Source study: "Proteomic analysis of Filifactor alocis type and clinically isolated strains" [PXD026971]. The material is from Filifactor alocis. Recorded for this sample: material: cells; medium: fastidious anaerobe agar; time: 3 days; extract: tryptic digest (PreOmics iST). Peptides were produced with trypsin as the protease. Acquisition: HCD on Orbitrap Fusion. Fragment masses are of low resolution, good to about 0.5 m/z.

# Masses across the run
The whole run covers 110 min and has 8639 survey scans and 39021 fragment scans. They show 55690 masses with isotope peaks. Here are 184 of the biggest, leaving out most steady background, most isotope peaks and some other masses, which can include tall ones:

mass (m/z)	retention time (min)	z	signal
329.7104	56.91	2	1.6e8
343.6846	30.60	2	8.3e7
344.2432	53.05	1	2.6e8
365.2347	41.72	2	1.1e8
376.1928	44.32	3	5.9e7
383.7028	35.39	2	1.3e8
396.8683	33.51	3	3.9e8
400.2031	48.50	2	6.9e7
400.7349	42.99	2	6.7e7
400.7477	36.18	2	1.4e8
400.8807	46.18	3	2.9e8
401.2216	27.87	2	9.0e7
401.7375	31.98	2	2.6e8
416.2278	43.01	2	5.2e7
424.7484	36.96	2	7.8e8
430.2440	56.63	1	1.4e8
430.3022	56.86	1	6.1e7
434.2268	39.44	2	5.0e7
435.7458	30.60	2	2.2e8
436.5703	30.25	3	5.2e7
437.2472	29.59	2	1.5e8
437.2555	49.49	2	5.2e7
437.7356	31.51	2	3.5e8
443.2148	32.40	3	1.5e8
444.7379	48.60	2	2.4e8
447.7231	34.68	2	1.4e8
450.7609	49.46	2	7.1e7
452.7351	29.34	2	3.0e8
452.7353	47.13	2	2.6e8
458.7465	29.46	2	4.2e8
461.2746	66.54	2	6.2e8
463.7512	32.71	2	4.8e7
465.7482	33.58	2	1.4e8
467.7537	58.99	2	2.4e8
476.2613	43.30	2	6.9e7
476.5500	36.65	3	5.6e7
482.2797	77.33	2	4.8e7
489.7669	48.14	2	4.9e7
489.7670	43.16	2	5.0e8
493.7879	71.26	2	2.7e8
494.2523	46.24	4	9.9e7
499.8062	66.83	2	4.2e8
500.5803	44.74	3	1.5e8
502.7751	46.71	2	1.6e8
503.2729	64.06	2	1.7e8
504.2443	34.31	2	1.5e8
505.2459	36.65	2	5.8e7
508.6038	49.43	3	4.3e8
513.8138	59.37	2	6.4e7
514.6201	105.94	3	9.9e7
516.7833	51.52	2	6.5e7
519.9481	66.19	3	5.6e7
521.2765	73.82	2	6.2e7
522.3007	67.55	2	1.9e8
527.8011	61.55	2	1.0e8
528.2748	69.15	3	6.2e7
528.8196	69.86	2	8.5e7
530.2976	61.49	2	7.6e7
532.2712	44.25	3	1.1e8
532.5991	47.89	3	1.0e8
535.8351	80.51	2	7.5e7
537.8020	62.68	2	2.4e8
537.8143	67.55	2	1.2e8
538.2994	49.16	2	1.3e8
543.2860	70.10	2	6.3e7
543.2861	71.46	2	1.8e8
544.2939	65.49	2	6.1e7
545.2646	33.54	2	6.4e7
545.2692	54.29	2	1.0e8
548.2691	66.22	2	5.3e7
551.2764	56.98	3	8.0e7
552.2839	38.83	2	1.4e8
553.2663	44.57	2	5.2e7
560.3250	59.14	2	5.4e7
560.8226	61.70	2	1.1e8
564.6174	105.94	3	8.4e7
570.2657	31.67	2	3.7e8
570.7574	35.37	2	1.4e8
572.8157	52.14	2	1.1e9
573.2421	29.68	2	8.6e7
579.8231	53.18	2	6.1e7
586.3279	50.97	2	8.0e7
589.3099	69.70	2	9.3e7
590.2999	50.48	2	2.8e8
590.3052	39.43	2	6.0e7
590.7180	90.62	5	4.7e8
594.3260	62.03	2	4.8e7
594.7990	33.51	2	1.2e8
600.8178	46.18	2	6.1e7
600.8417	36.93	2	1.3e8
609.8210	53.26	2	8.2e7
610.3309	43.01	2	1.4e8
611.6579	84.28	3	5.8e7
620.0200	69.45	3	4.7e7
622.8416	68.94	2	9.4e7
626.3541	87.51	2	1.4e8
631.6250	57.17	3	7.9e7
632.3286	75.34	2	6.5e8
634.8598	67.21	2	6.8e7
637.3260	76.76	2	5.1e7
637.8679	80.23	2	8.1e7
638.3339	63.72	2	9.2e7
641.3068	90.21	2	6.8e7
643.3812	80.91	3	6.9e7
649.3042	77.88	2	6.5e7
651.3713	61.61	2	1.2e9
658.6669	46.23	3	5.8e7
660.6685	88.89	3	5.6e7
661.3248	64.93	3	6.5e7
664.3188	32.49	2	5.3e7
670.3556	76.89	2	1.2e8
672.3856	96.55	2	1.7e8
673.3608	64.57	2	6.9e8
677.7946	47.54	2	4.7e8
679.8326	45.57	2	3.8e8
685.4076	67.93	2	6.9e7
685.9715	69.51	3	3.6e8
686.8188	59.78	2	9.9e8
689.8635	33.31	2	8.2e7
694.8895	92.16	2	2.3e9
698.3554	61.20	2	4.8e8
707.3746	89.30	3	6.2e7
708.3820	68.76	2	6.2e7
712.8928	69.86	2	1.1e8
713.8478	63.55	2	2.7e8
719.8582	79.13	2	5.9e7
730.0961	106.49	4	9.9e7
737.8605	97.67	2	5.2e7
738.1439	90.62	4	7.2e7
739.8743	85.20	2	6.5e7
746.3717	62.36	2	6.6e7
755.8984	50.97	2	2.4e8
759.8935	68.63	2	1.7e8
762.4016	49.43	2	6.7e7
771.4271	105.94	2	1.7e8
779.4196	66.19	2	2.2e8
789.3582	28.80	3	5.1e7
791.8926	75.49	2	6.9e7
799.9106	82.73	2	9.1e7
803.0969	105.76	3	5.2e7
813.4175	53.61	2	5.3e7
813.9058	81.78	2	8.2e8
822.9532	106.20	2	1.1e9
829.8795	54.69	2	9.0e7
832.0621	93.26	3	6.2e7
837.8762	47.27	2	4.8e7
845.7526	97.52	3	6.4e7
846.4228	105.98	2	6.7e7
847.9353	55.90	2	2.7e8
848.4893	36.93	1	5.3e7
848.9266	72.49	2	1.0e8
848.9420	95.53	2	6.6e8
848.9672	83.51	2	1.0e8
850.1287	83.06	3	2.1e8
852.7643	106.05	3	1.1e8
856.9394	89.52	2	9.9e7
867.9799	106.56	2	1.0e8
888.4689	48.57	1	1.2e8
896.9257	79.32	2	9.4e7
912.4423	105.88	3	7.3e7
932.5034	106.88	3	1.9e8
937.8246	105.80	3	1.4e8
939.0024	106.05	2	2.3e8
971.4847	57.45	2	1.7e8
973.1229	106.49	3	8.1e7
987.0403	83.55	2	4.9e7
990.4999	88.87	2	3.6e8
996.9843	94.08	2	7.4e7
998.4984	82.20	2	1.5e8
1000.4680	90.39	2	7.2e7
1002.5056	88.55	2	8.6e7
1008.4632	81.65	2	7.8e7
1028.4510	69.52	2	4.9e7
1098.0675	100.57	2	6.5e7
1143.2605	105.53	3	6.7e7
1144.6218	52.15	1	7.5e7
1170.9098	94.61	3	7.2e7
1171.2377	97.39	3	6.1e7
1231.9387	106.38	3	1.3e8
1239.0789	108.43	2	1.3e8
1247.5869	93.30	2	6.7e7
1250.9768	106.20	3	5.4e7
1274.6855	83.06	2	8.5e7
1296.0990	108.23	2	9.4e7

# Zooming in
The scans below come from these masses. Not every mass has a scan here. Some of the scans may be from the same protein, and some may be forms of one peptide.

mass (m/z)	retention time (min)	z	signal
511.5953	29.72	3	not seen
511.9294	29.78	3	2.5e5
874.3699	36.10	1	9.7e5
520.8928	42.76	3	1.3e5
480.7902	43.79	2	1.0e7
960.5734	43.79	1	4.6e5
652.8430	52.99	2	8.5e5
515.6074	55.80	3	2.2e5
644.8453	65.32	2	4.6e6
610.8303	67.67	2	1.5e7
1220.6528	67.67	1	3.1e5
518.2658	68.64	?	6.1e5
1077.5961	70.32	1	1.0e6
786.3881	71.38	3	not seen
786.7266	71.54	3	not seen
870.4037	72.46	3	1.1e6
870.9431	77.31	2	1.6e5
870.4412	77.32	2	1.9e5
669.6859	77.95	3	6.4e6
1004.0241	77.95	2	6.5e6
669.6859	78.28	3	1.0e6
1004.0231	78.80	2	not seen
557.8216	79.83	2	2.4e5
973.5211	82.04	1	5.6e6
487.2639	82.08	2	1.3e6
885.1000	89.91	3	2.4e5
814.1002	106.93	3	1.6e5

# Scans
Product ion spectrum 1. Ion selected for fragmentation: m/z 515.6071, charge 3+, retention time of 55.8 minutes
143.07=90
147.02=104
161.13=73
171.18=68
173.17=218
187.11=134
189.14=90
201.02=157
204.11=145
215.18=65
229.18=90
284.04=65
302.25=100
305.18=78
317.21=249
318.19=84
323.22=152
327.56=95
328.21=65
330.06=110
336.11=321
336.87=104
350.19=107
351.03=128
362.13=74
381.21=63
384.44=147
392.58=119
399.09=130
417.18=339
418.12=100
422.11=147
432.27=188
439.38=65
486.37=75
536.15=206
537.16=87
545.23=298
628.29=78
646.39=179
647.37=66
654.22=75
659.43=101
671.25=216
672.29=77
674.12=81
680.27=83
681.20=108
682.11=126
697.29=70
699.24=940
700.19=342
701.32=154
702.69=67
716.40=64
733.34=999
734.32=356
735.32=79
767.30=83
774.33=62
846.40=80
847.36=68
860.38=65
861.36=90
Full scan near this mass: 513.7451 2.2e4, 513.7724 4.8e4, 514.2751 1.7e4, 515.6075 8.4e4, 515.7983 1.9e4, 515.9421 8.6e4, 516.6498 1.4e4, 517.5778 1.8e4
Ranked matches:
1. ANHVNYISTLDIGK	99%
Peak annotations:
  147.02 y(1)
  187.11 y(2)-NH3
  204.11 y(2)
  305.18 b(3)-H2O
  317.21 y(3)
  323.22 b(3)
  350.19 b(6)^2
  422.11 b(4)
  432.27 y(4)
  536.15 b(5)
  537.16 b(5)+i
  545.23 y(5)
  628.29 y(6)-H2O
  646.39 y(6)
  647.37 y(6)+i
  680.27 y(12)^2
  681.20 b(6)-H2O
  699.24 b(6)
  700.19 b(6)+i
  733.34 y(7)
  734.32 y(7)+i
  846.40 y(8)

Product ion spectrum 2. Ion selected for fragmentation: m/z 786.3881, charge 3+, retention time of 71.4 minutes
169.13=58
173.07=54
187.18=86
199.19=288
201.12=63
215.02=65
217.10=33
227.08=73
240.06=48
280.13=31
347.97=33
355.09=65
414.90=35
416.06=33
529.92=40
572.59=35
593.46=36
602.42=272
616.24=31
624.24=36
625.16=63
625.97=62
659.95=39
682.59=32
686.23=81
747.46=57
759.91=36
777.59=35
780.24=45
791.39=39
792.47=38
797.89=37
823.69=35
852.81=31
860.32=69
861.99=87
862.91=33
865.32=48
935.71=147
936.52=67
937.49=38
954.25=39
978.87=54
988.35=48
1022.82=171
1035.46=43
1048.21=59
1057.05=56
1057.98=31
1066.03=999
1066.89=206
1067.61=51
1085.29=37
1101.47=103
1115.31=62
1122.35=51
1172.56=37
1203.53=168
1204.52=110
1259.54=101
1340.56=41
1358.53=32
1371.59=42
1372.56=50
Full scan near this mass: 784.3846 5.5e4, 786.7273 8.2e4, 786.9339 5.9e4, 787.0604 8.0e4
Ranked matches:
1. LISSSFQTEDIETDYSLRPR	90%
Peak annotations:
  199.19 a(2)
  227.08 b(2)
  602.42 b(11)-H2O^2
  747.46 y(12)^2
  791.39 y(6)
  797.89 y(13)^2
  861.99 y(14)^2
  935.71 y(15)^2
  978.87 y(16)^2
  1022.82 y(17)^2
  1066.03 y(18)^2
  1203.53 b(11)-H2O
  1204.52 b(11)-H2O+i

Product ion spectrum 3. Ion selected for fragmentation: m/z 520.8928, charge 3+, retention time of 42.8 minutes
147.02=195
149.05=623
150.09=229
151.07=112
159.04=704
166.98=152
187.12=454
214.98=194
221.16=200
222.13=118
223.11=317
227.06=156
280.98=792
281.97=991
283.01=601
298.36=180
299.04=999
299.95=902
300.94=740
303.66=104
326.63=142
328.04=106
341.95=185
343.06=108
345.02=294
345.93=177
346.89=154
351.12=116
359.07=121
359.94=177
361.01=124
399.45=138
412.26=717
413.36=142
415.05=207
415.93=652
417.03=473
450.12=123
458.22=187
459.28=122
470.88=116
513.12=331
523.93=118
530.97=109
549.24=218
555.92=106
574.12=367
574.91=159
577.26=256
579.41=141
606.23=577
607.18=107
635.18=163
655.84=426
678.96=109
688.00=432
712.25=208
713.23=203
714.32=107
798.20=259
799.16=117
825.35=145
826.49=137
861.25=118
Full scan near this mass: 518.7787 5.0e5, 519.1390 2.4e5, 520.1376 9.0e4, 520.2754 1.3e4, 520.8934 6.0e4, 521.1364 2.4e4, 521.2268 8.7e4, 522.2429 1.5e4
Ranked matches: unassigned

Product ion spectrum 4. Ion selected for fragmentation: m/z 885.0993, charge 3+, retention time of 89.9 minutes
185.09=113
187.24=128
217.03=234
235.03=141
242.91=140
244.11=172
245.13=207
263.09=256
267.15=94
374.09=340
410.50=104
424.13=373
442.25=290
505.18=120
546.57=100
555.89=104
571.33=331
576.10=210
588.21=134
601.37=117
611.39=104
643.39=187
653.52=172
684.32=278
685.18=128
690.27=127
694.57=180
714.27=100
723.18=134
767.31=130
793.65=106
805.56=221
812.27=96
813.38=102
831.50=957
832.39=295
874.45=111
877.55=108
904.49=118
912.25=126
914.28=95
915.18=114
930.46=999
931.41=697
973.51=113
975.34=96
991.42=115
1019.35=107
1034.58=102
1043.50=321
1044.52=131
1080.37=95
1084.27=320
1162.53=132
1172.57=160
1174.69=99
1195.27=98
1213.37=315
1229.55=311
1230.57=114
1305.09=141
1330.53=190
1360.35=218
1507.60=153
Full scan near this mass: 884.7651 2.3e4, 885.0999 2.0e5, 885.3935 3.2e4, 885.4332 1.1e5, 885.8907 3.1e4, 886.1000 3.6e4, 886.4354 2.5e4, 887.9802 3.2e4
Ranked matches: no reliable match

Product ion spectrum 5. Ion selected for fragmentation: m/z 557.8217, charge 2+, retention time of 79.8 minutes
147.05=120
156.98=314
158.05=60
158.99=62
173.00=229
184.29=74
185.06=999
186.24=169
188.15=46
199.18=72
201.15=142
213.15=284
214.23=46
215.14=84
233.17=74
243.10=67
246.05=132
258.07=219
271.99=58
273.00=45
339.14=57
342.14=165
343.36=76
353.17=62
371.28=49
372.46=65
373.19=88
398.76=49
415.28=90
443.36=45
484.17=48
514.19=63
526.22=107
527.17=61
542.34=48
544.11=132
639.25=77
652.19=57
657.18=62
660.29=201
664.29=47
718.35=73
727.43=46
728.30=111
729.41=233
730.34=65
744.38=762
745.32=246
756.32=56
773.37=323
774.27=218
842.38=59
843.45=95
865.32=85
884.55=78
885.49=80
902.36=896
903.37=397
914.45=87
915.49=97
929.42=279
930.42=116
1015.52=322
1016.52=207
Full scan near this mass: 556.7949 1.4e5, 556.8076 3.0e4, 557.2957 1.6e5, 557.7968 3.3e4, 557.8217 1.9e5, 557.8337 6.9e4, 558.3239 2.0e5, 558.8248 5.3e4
Ranked matches: none found

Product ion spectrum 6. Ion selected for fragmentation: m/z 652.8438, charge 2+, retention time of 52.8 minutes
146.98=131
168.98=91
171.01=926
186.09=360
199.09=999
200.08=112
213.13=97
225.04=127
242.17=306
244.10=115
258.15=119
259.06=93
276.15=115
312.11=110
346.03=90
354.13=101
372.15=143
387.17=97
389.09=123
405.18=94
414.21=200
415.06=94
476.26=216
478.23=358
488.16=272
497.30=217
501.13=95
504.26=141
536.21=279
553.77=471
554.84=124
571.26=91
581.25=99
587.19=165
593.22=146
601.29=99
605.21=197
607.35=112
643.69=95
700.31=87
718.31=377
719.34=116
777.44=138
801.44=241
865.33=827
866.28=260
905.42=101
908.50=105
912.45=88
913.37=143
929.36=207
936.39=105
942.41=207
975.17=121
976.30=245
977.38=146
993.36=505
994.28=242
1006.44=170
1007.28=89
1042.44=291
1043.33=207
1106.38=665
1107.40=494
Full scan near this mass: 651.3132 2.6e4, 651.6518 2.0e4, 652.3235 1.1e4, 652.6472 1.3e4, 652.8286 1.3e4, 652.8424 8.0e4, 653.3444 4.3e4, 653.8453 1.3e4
Ranked matches:
1. VVIQM[Oxidation]LEAEEK	99%
Peak annotations:
  146.98 y(1)
  171.01 a(2)
  199.09 b(2)
  276.15 y(2)
  312.11 b(3)
  387.17 y(3)-H2O
  405.18 y(3)
  476.26 y(4)
  497.30 y(8)^2
  553.77 y(9)^2
  587.19 b(5) or y(5)-H2O
  605.21 y(5)
  643.69 p-H2O^2
  700.31 b(6)
  718.31 y(6)
  719.34 y(6)+i
  801.44 a(7)
  865.33 y(7)
  866.28 y(7)+i
  993.36 y(8)
  994.28 y(8)+i
  1106.38 y(9)
  1107.40 y(9)+i

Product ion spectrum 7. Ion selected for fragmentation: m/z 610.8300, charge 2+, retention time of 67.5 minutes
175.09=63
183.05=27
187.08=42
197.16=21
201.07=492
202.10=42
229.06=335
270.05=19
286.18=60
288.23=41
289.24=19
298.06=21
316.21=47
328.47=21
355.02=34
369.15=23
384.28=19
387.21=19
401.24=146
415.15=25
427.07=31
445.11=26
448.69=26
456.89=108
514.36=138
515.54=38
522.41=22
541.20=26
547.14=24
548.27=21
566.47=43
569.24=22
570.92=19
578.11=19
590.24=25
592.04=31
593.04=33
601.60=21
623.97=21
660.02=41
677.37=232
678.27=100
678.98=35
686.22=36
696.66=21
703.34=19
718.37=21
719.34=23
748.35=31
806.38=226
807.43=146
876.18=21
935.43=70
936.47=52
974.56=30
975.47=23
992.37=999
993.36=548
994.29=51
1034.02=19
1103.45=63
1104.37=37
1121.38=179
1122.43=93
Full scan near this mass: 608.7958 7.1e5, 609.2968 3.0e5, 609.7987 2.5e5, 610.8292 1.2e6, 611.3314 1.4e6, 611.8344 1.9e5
Ranked matches:
1. VEGEEYIILR	99%
Peak annotations:
  175.09 y(1)
  201.07 a(2)
  229.06 b(2)
  286.18 b(3)
  288.23 y(2)
  401.24 y(3)
  415.15 b(4)
  514.36 y(4)
  515.54 y(4)+i
  677.37 y(5)
  678.27 y(5)+i
  806.38 y(6)
  807.43 y(6)+i
  935.43 y(7)
  936.47 y(7)+i
  974.56 y(8)-H2O
  992.37 y(8)
  993.36 y(8)+i
  1103.45 y(9)-H2O
  1104.37 y(9)-H2O+i
  1121.38 y(9)
  1122.43 y(9)+i

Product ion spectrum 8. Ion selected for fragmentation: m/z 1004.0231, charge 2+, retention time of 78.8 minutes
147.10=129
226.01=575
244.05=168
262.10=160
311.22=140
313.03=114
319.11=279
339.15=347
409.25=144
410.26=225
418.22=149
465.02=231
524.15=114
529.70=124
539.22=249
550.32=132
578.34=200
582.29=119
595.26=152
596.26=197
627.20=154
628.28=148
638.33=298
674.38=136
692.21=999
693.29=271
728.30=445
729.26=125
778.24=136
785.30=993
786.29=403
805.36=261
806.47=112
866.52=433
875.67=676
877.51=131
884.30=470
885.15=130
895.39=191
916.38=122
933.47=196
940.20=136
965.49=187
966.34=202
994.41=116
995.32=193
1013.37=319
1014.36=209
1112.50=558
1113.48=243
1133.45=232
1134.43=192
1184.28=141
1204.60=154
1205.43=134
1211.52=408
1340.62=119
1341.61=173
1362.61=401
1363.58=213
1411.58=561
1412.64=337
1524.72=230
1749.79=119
Ranked matches:
1. EQPQIAEVVEVGPGGVVDGK	98%
Peak annotations:
  147.10 y(1)
  319.11 y(3)
  418.22 y(4)
  465.02 b(4)-H2O
  578.34 b(5)-H2O
  596.26 b(5)
  728.30 y(8)
  729.26 y(8)+i
  778.24 b(7)-H2O
  785.30 y(9)
  786.29 y(9)+i
  866.52 y(18)-H2O^2
  875.67 y(18)^2
  884.30 y(10)
  885.15 y(10)+i
  895.39 b(8)
  966.34 a(9)
  994.41 b(9)
  1013.37 y(11)
  1014.36 y(11)+i
  1112.50 y(12)
  1113.48 y(12)+i
  1204.60 b(11)-H2O
  1205.43 b(11)-H2O+i
  1211.52 y(13)
  1340.62 y(14)
  1411.58 y(15)
  1412.64 y(15)+i
  1524.72 y(16)
  1749.79 y(18)

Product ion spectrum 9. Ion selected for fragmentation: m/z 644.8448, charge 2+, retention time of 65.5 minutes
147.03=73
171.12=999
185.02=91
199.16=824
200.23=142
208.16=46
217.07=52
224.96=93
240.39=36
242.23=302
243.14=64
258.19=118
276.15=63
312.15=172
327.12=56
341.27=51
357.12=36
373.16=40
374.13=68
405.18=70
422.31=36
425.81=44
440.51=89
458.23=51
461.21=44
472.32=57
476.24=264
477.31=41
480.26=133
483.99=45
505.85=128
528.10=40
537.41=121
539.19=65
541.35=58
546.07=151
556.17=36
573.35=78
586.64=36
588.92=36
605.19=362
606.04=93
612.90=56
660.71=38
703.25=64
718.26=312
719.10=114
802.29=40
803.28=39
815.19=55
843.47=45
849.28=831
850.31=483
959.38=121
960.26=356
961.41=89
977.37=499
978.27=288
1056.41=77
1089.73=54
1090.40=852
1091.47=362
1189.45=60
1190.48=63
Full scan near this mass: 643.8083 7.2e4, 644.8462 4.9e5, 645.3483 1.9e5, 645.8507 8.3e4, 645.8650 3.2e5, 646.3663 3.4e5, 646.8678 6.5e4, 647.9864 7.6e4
Against scan 6, this peptide measures about 16.00 Da lighter. Recurring here: scan 6's b(2), b(3), y(1), y(2), y(3), y(4), y(5) and y(6). Shifted by that mass, divided by the ion's charge: scan 6's y(7) to 849.28, y(8) to 977.37, y(9) to 1090.40, y(9)^2 to 546.07.
Ranked matches:
1. VVIQMLEAEEK	99%
Peak annotations:
  147.03 y(1)
  171.12 a(2)
  199.16 b(2)
  276.15 y(2)
  312.15 b(3)
  405.18 y(3)
  422.31 b(4)-H2O
  458.23 y(4)-H2O
  476.24 y(4)
  477.31 y(4)+i
  480.26 y(8)-H2O^2
  546.07 y(9)^2
  605.19 y(5)
  606.04 y(5)+i
  718.26 y(6)
  719.10 y(6)+i
  849.28 y(7)
  850.31 y(7)+i
  959.38 y(8)-H2O
  977.37 y(8)
  978.27 y(8)+i
  1090.40 y(9)
  1091.47 y(9)+i
  1189.45 y(10)

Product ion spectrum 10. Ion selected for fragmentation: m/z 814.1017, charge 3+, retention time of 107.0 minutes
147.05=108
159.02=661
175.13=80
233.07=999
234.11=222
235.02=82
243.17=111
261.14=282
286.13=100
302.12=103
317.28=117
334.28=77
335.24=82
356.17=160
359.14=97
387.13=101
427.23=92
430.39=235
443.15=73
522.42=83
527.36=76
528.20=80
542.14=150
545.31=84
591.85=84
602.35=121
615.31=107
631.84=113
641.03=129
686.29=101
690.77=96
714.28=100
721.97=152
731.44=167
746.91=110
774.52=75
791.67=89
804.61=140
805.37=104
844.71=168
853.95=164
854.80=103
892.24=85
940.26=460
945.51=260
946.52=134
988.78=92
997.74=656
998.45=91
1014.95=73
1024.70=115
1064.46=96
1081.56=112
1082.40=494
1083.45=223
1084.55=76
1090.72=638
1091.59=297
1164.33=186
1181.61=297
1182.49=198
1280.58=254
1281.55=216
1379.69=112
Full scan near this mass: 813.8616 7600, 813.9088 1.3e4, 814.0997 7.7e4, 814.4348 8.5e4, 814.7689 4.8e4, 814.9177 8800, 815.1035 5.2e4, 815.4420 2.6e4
Ranked matches:
1. LFWDGDVDLVVVHTIEGDIGIK	90%
Peak annotations:
  147.05 y(1)
  159.02 Imm-W
  233.07 a(2)
  243.17 b(2)-H2O or y(2)-NH3
  261.14 b(2)
  317.28 y(3)
  430.39 y(4)
  527.36 y(5)-H2O
  528.20 y(5)-NH3
  545.31 y(5)
  602.35 y(6)
  641.03 y(12)^2
  690.77 y(13)^2
  714.28 y(7)-NH3
  731.44 y(7)
  746.91 y(14)^2
  804.61 y(15)^2
  853.95 y(16)^2
  940.26 y(18)^2
  945.51 y(9)
  946.52 y(9)+i
  997.74 y(19)^2
  1064.46 y(10)-H2O
  1082.40 y(10)
  1083.45 y(10)+i
  1090.72 y(20)^2
  1164.33 y(21)^2
  1181.61 y(11)
  1182.49 y(11)+i
  1280.58 y(12)
  1281.55 y(12)+i
  1379.69 y(13)

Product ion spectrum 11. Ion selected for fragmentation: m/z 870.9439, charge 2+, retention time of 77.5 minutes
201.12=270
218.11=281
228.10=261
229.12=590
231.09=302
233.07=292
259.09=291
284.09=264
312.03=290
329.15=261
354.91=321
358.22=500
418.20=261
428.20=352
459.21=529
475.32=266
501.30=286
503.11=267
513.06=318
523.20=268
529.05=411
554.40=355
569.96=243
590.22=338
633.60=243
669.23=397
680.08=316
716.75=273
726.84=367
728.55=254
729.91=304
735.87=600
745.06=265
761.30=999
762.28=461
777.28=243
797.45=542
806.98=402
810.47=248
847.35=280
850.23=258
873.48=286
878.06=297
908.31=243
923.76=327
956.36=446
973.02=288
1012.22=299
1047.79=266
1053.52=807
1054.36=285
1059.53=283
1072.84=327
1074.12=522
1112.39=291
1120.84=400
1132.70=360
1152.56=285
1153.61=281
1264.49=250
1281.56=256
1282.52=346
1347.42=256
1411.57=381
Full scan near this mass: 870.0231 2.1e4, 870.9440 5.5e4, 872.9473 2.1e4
Ranked matches:
1. ETVEEVYEPYLIQK at M+1	99%
Peak annotations:
  231.09 b(2)
  312.03 b(3)-H2O
  459.21 b(4)
  501.30 y(4)
  669.23 b(6)-H2O
  761.30 y(6)
  762.28 y(6)+i
  850.23 b(7)
  873.48 y(7)-NH3
  1053.52 y(8)
  1054.36 y(8)+i
  1152.56 y(9)
  1281.56 y(10)

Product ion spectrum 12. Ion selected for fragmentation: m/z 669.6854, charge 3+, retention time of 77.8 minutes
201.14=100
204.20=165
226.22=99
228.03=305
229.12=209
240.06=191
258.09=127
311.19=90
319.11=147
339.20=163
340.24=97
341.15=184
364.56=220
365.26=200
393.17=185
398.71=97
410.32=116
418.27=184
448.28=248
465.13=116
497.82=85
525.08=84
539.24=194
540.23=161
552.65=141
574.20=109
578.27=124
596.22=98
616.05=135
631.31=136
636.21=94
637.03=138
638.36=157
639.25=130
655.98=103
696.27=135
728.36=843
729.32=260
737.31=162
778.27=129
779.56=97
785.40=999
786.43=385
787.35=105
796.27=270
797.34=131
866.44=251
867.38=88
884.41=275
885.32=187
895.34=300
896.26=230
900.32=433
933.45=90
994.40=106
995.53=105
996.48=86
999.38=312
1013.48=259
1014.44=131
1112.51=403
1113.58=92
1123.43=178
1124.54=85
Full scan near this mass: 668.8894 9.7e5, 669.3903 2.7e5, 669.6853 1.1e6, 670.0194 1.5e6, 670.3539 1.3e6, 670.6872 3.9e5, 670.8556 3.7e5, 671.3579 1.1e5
The same neutral mass as scan 8, in a different charge state. Recurring here: scan 8's b(9), y(3), y(4), y(8), y(9), y(10), y(11) and y(12).
Ranked matches:
1. EQPQIAEVVEVGPGGVVDGK	99%
Peak annotations:
  204.20 y(2)
  240.06 b(2)-H2O
  258.09 b(2)
  319.11 y(3)
  393.17 y(9)^2
  418.27 y(4)
  465.13 b(4)-H2O
  574.20 y(6)
  578.27 b(5)-H2O
  596.22 b(5)
  631.31 y(7)
  728.36 y(8)
  729.32 y(8)+i
  778.27 b(7)-H2O
  785.40 y(9)
  786.43 y(9)+i
  796.27 b(7)
  797.34 b(7)+i
  866.44 y(10)-H2O or y(18)-H2O^2
  884.41 y(10)
  885.32 y(10)+i
  895.34 b(8)
  994.40 b(9)
  1013.48 y(11)
  1014.44 y(11)+i
  1112.51 y(12)
  1113.58 y(12)+i
  1123.43 b(10)
  1124.54 b(10)+i

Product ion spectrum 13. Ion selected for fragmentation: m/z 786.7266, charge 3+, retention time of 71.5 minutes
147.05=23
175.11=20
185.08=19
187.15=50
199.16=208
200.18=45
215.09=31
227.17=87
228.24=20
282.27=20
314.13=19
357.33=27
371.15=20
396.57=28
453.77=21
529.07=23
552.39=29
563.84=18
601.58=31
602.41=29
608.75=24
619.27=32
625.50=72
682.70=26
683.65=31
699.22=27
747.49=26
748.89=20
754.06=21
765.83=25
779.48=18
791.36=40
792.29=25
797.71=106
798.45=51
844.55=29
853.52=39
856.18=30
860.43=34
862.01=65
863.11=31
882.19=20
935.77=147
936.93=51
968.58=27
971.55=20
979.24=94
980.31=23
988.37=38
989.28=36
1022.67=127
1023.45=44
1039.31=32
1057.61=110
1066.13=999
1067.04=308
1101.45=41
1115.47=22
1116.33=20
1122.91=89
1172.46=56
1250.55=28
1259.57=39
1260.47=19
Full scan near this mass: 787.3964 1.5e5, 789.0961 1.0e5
Ranked matches:
1. LISSSFQTEDIETDYSLRPR at M+1	99%
Peak annotations:
  175.11 y(1)
  199.16 a(2)
  227.17 b(2)
  314.13 b(3)
  453.77 y(7)^2
  625.50 y(10)^2
  747.49 y(12)^2
  791.36 y(6)
  792.29 y(6)+i
  797.71 y(13)^2
  862.01 y(14)^2
  935.77 y(15)^2
  979.24 y(16)^2
  1022.67 y(17)^2
  1066.13 y(18)^2
  1122.91 y(19)^2

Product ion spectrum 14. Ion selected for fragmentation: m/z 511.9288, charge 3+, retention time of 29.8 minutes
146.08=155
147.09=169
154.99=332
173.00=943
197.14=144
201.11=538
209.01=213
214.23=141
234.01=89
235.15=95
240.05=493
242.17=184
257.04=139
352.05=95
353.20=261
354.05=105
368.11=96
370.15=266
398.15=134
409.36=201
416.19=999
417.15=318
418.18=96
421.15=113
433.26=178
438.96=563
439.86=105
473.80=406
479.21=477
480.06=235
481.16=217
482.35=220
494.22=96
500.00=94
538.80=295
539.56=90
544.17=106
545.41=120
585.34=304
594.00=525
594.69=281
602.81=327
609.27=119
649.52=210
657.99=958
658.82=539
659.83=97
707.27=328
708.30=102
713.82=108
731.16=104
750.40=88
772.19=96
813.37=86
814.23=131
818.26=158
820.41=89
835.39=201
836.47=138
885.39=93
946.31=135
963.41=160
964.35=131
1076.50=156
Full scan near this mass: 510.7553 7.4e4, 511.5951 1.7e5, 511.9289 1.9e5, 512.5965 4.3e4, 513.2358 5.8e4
Ranked matches:
1. AEQQLQQYKPGDK at M+1	99%
Peak annotations:
  147.09 y(1)
  173.00 a(2)
  201.11 b(2)
  398.15 y(4)-H2O
  416.19 y(4)
  417.15 y(4)+i
  482.35 y(8)^2
  538.80 y(9)^2
  544.17 y(5)
  602.81 y(10)^2
  707.27 y(6)
  708.30 y(6)+i
  835.39 y(7)
  836.47 y(7)+i
  963.41 y(8)
  1076.50 y(9)

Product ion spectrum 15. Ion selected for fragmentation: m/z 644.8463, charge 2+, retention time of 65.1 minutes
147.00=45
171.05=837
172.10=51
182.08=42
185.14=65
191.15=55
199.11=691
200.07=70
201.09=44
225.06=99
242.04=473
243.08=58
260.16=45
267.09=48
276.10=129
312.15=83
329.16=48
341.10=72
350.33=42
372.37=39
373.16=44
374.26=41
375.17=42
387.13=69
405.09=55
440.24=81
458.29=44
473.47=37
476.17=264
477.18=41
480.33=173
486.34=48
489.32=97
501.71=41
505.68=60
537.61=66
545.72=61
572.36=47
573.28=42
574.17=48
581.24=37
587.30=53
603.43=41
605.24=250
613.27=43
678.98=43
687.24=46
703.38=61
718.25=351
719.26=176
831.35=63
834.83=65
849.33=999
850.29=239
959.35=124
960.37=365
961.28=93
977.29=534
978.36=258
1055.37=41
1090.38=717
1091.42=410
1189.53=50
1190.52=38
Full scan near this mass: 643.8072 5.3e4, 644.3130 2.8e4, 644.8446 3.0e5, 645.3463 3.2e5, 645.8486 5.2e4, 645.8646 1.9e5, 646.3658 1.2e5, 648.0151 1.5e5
Same precursor as scan 9 and at about the same time. The peaks in common include scan 9's y(4), y(5), y(6), y(7), y(8), y(9), y(9)^2 and y(10).
Ranked matches:
1. VVIQMLEAEEK	99%
Peak annotations:
  147.00 y(1)
  171.05 a(2)
  182.08 b(2)-NH3
  199.11 b(2)
  276.10 y(2)
  312.15 b(3)
  387.13 y(3)-H2O
  405.09 y(3)
  440.24 b(4)
  476.17 y(4)
  477.18 y(4)+i
  480.33 y(8)-H2O^2
  489.32 y(8)^2
  545.72 y(9)^2
  605.24 y(5)
  718.25 y(6)
  719.26 y(6)+i
  831.35 y(7)-H2O
  849.33 y(7)
  850.29 y(7)+i
  959.35 y(8)-H2O
  960.37 y(8)-NH3
  961.28 y(8)-NH3+i
  977.29 y(8)
  978.36 y(8)+i
  1090.38 y(9)
  1091.42 y(9)+i
  1189.53 y(10)
  1190.52 y(10)+i

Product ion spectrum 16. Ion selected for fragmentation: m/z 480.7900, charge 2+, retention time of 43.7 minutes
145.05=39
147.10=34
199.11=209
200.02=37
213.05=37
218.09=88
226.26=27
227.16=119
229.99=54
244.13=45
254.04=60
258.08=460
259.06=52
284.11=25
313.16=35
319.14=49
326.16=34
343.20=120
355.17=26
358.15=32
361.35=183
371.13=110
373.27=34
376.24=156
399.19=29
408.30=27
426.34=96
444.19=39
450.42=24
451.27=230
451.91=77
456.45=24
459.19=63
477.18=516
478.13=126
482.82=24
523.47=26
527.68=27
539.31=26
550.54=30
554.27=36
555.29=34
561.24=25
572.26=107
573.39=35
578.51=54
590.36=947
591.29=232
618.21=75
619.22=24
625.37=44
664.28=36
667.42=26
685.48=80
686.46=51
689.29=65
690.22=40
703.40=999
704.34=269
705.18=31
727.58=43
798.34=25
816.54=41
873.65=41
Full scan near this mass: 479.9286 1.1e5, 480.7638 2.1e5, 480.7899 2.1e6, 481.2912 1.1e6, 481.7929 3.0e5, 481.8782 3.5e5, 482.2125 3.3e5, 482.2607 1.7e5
Ranked matches:
1. SGIILTGTAK	99%
Peak annotations:
  145.05 b(2)
  147.10 y(1)
  218.09 y(2)
  258.08 b(3)
  319.14 y(3)
  343.20 a(4)
  358.15 y(4)-H2O
  371.13 b(4)
  376.24 y(4)
  459.19 y(5)-H2O
  477.18 y(5)
  478.13 y(5)+i
  572.26 y(6)-H2O
  573.39 y(6)-H2O+i
  590.36 y(6)
  591.29 y(6)+i
  703.40 y(7)
  704.34 y(7)+i
  816.54 y(8)

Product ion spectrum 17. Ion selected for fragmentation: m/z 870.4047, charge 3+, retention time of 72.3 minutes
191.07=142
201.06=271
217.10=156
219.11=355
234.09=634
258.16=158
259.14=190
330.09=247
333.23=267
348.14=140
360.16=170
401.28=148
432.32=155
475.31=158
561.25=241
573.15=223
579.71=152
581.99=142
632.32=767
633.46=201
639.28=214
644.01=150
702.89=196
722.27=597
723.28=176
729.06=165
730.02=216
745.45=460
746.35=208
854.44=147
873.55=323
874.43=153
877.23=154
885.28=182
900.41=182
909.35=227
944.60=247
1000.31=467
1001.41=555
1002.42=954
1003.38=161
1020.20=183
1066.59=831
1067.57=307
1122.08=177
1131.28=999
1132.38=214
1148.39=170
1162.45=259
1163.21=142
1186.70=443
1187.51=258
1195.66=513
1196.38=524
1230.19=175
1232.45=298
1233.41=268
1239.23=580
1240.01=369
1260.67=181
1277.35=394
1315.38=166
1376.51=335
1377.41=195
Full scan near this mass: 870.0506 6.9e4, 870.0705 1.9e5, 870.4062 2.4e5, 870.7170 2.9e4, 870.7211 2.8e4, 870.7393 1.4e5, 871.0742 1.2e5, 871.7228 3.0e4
Ranked matches: none found

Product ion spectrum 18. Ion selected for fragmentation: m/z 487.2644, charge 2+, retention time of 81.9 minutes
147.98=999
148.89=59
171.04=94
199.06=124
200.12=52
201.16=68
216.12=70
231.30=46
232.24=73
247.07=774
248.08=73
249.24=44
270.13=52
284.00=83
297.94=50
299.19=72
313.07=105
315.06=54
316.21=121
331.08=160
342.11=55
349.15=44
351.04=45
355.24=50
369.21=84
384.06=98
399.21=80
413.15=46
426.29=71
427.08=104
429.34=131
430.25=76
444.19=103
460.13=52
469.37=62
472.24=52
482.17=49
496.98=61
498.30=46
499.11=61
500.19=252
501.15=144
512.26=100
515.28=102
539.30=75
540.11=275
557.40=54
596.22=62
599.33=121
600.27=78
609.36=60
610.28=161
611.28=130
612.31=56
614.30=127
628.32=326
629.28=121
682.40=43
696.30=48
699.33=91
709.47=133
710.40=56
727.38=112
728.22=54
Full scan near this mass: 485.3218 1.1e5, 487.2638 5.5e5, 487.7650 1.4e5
Ranked matches:
1. QSDILAVVE	99%
Peak annotations:
  147.98 y(1)
  199.06 b(2)-NH3
  216.12 b(2)
  247.07 y(2)
  313.07 b(3)-H2O
  331.08 b(3)
  399.21 y(4)-H2O
  427.08 b(4)-NH3
  444.19 b(4)
  512.26 y(5)-H2O
  539.30 b(5)-H2O
  557.40 b(5)
  610.28 b(6)-H2O
  628.32 b(6)
  629.28 b(6)+i
  727.38 b(7)
  728.22 b(7)+i

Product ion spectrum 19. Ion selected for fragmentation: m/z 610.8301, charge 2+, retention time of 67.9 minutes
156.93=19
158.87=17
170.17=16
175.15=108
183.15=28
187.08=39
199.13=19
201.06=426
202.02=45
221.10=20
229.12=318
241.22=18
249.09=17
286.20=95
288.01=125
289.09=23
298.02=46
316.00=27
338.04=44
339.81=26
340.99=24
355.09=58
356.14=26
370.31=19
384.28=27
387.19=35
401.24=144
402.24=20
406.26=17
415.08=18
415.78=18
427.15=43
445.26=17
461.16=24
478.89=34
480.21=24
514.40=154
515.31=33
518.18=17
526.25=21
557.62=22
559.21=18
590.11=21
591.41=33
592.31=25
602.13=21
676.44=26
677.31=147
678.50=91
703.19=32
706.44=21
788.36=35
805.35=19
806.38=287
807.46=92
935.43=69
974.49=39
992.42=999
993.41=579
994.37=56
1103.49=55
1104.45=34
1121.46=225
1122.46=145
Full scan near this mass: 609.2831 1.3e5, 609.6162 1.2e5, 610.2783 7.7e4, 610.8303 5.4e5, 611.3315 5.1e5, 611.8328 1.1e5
Same precursor as scan 7 and at about the same time. Recurring here: scan 7's y(2), y(3), y(4), y(5), y(6), y(7), y(8) and y(9).
Ranked matches:
1. VEGEEYIILR	99%
Peak annotations:
  175.15 y(1)
  201.06 a(2)
  229.12 b(2)
  286.20 b(3)
  288.01 y(2)
  384.28 y(3)-NH3
  387.19 a(4)
  401.24 y(3)
  402.24 y(3)+i
  415.08 b(4)
  514.40 y(4)
  515.31 y(4)+i
  526.25 b(5)-H2O
  677.31 y(5)
  788.36 y(6)-H2O
  806.38 y(6)
  807.46 y(6)+i
  935.43 y(7)
  974.49 y(8)-H2O
  992.42 y(8)
  993.41 y(8)+i
  1103.49 y(9)-H2O
  1121.46 y(9)
  1122.46 y(9)+i

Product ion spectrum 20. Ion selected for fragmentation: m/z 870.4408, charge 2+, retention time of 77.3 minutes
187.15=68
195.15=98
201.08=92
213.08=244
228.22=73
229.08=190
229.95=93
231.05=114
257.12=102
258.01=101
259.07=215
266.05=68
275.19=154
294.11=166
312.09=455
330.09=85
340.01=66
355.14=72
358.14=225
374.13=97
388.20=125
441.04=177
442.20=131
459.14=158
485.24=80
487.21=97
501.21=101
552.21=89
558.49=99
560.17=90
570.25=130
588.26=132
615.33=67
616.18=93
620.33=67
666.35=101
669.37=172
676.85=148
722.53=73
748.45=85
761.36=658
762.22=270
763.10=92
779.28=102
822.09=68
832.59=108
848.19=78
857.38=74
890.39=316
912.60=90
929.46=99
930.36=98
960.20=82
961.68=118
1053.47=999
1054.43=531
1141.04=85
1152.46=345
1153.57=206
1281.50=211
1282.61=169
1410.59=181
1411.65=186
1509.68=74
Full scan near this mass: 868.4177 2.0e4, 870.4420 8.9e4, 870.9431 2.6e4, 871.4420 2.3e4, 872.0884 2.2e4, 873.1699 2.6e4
Ranked matches:
1. ETVEEVYEPYLIQK	99%
Peak annotations:
  213.08 b(2)-H2O
  231.05 b(2)
  257.12 y(2)-H2O
  275.19 y(2)
  312.09 b(3)-H2O
  330.09 b(3)
  388.20 y(3)
  441.04 b(4)-H2O
  459.14 b(4)
  501.21 y(4)
  560.17 a(5)
  570.25 b(5)-H2O
  588.26 b(5)
  761.36 y(6)
  762.22 y(6)+i
  890.39 y(7)
  1053.47 y(8)
  1054.43 y(8)+i
  1152.46 y(9)
  1153.57 y(9)+i
  1281.50 y(10)
  1282.61 y(10)+i
  1410.59 y(11)
  1411.65 y(11)+i
  1509.68 y(12)

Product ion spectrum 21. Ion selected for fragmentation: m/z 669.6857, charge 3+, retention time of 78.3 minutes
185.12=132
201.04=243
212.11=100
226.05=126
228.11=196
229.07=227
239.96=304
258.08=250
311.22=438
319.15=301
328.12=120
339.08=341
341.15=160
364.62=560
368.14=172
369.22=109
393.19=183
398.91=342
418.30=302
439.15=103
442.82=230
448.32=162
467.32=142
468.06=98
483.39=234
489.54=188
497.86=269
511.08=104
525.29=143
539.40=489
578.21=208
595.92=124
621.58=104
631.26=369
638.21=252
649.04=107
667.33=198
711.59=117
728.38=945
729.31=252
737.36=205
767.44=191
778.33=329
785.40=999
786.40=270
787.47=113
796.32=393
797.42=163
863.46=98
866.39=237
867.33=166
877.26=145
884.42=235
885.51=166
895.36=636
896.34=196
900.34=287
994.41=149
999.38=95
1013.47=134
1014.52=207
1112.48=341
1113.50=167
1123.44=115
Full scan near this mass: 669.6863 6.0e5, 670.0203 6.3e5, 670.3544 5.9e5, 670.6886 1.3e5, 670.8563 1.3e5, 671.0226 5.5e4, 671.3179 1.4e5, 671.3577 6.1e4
Same precursor as scan 12 and at about the same time. The peaks in common include that scan's y(4), y(7), y(8), y(9), y(9)^2, y(10), y(11) and y(12).
Ranked matches:
1. EQPQIAEVVEVGPGGVVDGK	99%
Peak annotations:
  258.08 b(2)
  319.15 y(3)
  364.62 y(8)^2
  393.19 y(9)^2
  418.30 y(4)
  442.82 y(10)^2
  631.26 y(7)
  667.33 b(6)
  728.38 y(8)
  729.31 y(8)+i
  778.33 b(7)-H2O
  785.40 y(9)
  786.40 y(9)+i
  796.32 b(7)
  797.42 b(7)+i
  884.42 y(10)
  885.51 y(10)+i
  895.36 b(8)
  896.34 b(8)+i
  994.41 b(9)
  1013.47 y(11)
  1112.48 y(12)
  1113.50 y(12)+i
  1123.44 b(10)

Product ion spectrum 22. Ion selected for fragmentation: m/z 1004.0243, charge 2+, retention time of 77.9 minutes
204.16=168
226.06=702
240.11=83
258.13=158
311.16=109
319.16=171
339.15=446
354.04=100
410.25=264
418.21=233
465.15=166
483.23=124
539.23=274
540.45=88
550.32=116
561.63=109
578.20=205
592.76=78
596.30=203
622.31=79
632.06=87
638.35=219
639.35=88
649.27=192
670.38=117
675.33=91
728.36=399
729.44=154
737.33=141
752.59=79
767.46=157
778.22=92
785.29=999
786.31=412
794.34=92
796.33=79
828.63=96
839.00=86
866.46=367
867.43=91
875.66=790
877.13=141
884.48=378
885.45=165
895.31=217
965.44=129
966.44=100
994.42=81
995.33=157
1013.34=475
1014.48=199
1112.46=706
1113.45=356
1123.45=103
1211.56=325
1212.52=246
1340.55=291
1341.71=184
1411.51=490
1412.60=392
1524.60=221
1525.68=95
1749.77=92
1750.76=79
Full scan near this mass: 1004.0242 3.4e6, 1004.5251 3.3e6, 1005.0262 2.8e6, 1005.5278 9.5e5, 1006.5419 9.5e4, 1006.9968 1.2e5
Same neutral mass as scan 12, at another charge and at about the same time. The peaks in common include scan 12's y(2), y(3), y(4), y(8), y(9), y(10), y(11) and y(12).
Ranked matches:
1. EQPQIAEVVEVGPGGVVDGK	99%
Peak annotations:
  204.16 y(2)
  240.11 b(2)-H2O
  258.13 b(2)
  319.16 y(3)
  418.21 y(4)
  465.15 b(4)-H2O
  483.23 b(4)
  578.20 b(5)-H2O
  596.30 b(5)
  649.27 b(6)-H2O
  728.36 y(8)
  729.44 y(8)+i
  778.22 b(7)-H2O
  785.29 y(9)
  786.31 y(9)+i
  796.33 b(7)
  875.66 y(18)^2
  877.13 b(8)-H2O
  884.48 y(10)
  885.45 y(10)+i
  895.31 b(8)
  994.42 b(9)
  1013.34 y(11)
  1014.48 y(11)+i
  1112.46 y(12)
  1113.45 y(12)+i
  1123.45 b(10)
  1211.56 y(13)
  1212.52 y(13)+i
  1340.55 y(14)
  1341.71 y(14)+i
  1411.51 y(15)
  1412.60 y(15)+i
  1524.60 y(16)
  1525.68 y(16)+i
  1749.77 y(18)
  1750.76 y(18)+i

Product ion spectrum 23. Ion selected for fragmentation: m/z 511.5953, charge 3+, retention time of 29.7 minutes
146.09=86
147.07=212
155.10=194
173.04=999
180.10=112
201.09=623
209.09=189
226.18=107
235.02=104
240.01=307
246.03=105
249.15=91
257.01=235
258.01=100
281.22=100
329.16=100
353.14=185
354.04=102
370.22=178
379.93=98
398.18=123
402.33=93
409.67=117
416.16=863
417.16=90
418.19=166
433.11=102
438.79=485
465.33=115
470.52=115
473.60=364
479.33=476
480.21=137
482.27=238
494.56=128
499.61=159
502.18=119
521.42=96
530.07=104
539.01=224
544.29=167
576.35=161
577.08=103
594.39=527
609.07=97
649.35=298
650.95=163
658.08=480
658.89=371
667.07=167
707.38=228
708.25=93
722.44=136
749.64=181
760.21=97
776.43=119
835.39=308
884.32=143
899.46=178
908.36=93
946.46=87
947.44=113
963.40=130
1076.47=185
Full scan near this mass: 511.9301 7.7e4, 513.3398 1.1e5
Ranked matches:
1. AEQQLQQYKPGDK	99%
Peak annotations:
  147.07 y(1)
  173.04 a(2)
  201.09 b(2)
  329.16 b(3)
  398.18 y(4)-H2O
  416.16 y(4)
  417.16 y(4)+i
  418.19 y(7)^2
  482.27 y(8)^2
  539.01 y(9)^2
  544.29 y(5)
  667.07 y(11)^2
  707.38 y(6)
  708.25 y(6)+i
  835.39 y(7)
  946.46 y(8)-NH3
  963.40 y(8)
  1076.47 y(9)

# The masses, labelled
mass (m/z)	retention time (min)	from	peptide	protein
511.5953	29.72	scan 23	AEQQLQQYKPGDK	atpC
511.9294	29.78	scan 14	AEQQLQQYKPGDK at M+1	atpC
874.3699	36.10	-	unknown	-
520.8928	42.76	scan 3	unknown	-
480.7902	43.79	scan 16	SGIILTGTAK	groES
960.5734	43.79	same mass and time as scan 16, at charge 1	SGIILTGTAK	groES
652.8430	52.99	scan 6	VVIQM[Oxidation]LEAEEK	groES
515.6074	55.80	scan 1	ANHVNYISTLDIGK	atpC
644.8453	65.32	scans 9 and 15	VVIQMLEAEEK	groES
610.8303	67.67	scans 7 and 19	VEGEEYIILR	groES
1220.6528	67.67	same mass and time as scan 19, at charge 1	VEGEEYIILR	groES
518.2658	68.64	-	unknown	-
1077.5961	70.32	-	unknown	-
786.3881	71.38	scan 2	LISSSFQTEDIETDYSLRPR	ruvB
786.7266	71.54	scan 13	LISSSFQTEDIETDYSLRPR at M+1	ruvB
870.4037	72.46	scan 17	unknown	-
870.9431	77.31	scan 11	ETVEEVYEPYLIQK at M+1	ruvB
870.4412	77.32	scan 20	ETVEEVYEPYLIQK	ruvB
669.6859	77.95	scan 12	EQPQIAEVVEVGPGGVVDGK	groES
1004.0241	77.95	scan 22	EQPQIAEVVEVGPGGVVDGK	groES
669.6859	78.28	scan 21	EQPQIAEVVEVGPGGVVDGK	groES
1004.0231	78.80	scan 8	EQPQIAEVVEVGPGGVVDGK	groES
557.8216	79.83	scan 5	unknown	-
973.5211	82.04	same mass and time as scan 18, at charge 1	QSDILAVVE	groES
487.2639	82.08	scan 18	QSDILAVVE	groES
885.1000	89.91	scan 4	unknown	-
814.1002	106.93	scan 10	LFWDGDVDLVVVHTIEGDIGIK	atpC

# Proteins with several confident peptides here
- Scans 1, 10, 14 and 23: 3 peptides of ATP synthase epsilon chain (atpC, D6GTR1). These scans cover residues 14-49 and 100-112 of its 132 residues.
- Scans 2, 11, 13 and 20: 2 peptides of Holliday junction branch migration complex subunit RuvB (ruvB, D6GTP7). These scans cover residues 8-27 and 296-309 of its 337 residues.
- Scans 6, 7, 8, 9, 12, 15, 16, 18, 19, 21 and 22: 5 peptides of Co-chaperonin GroES (groES, D6GT66). These scans cover residues 10-20, 23-52 and 76-94 of its 94 residues.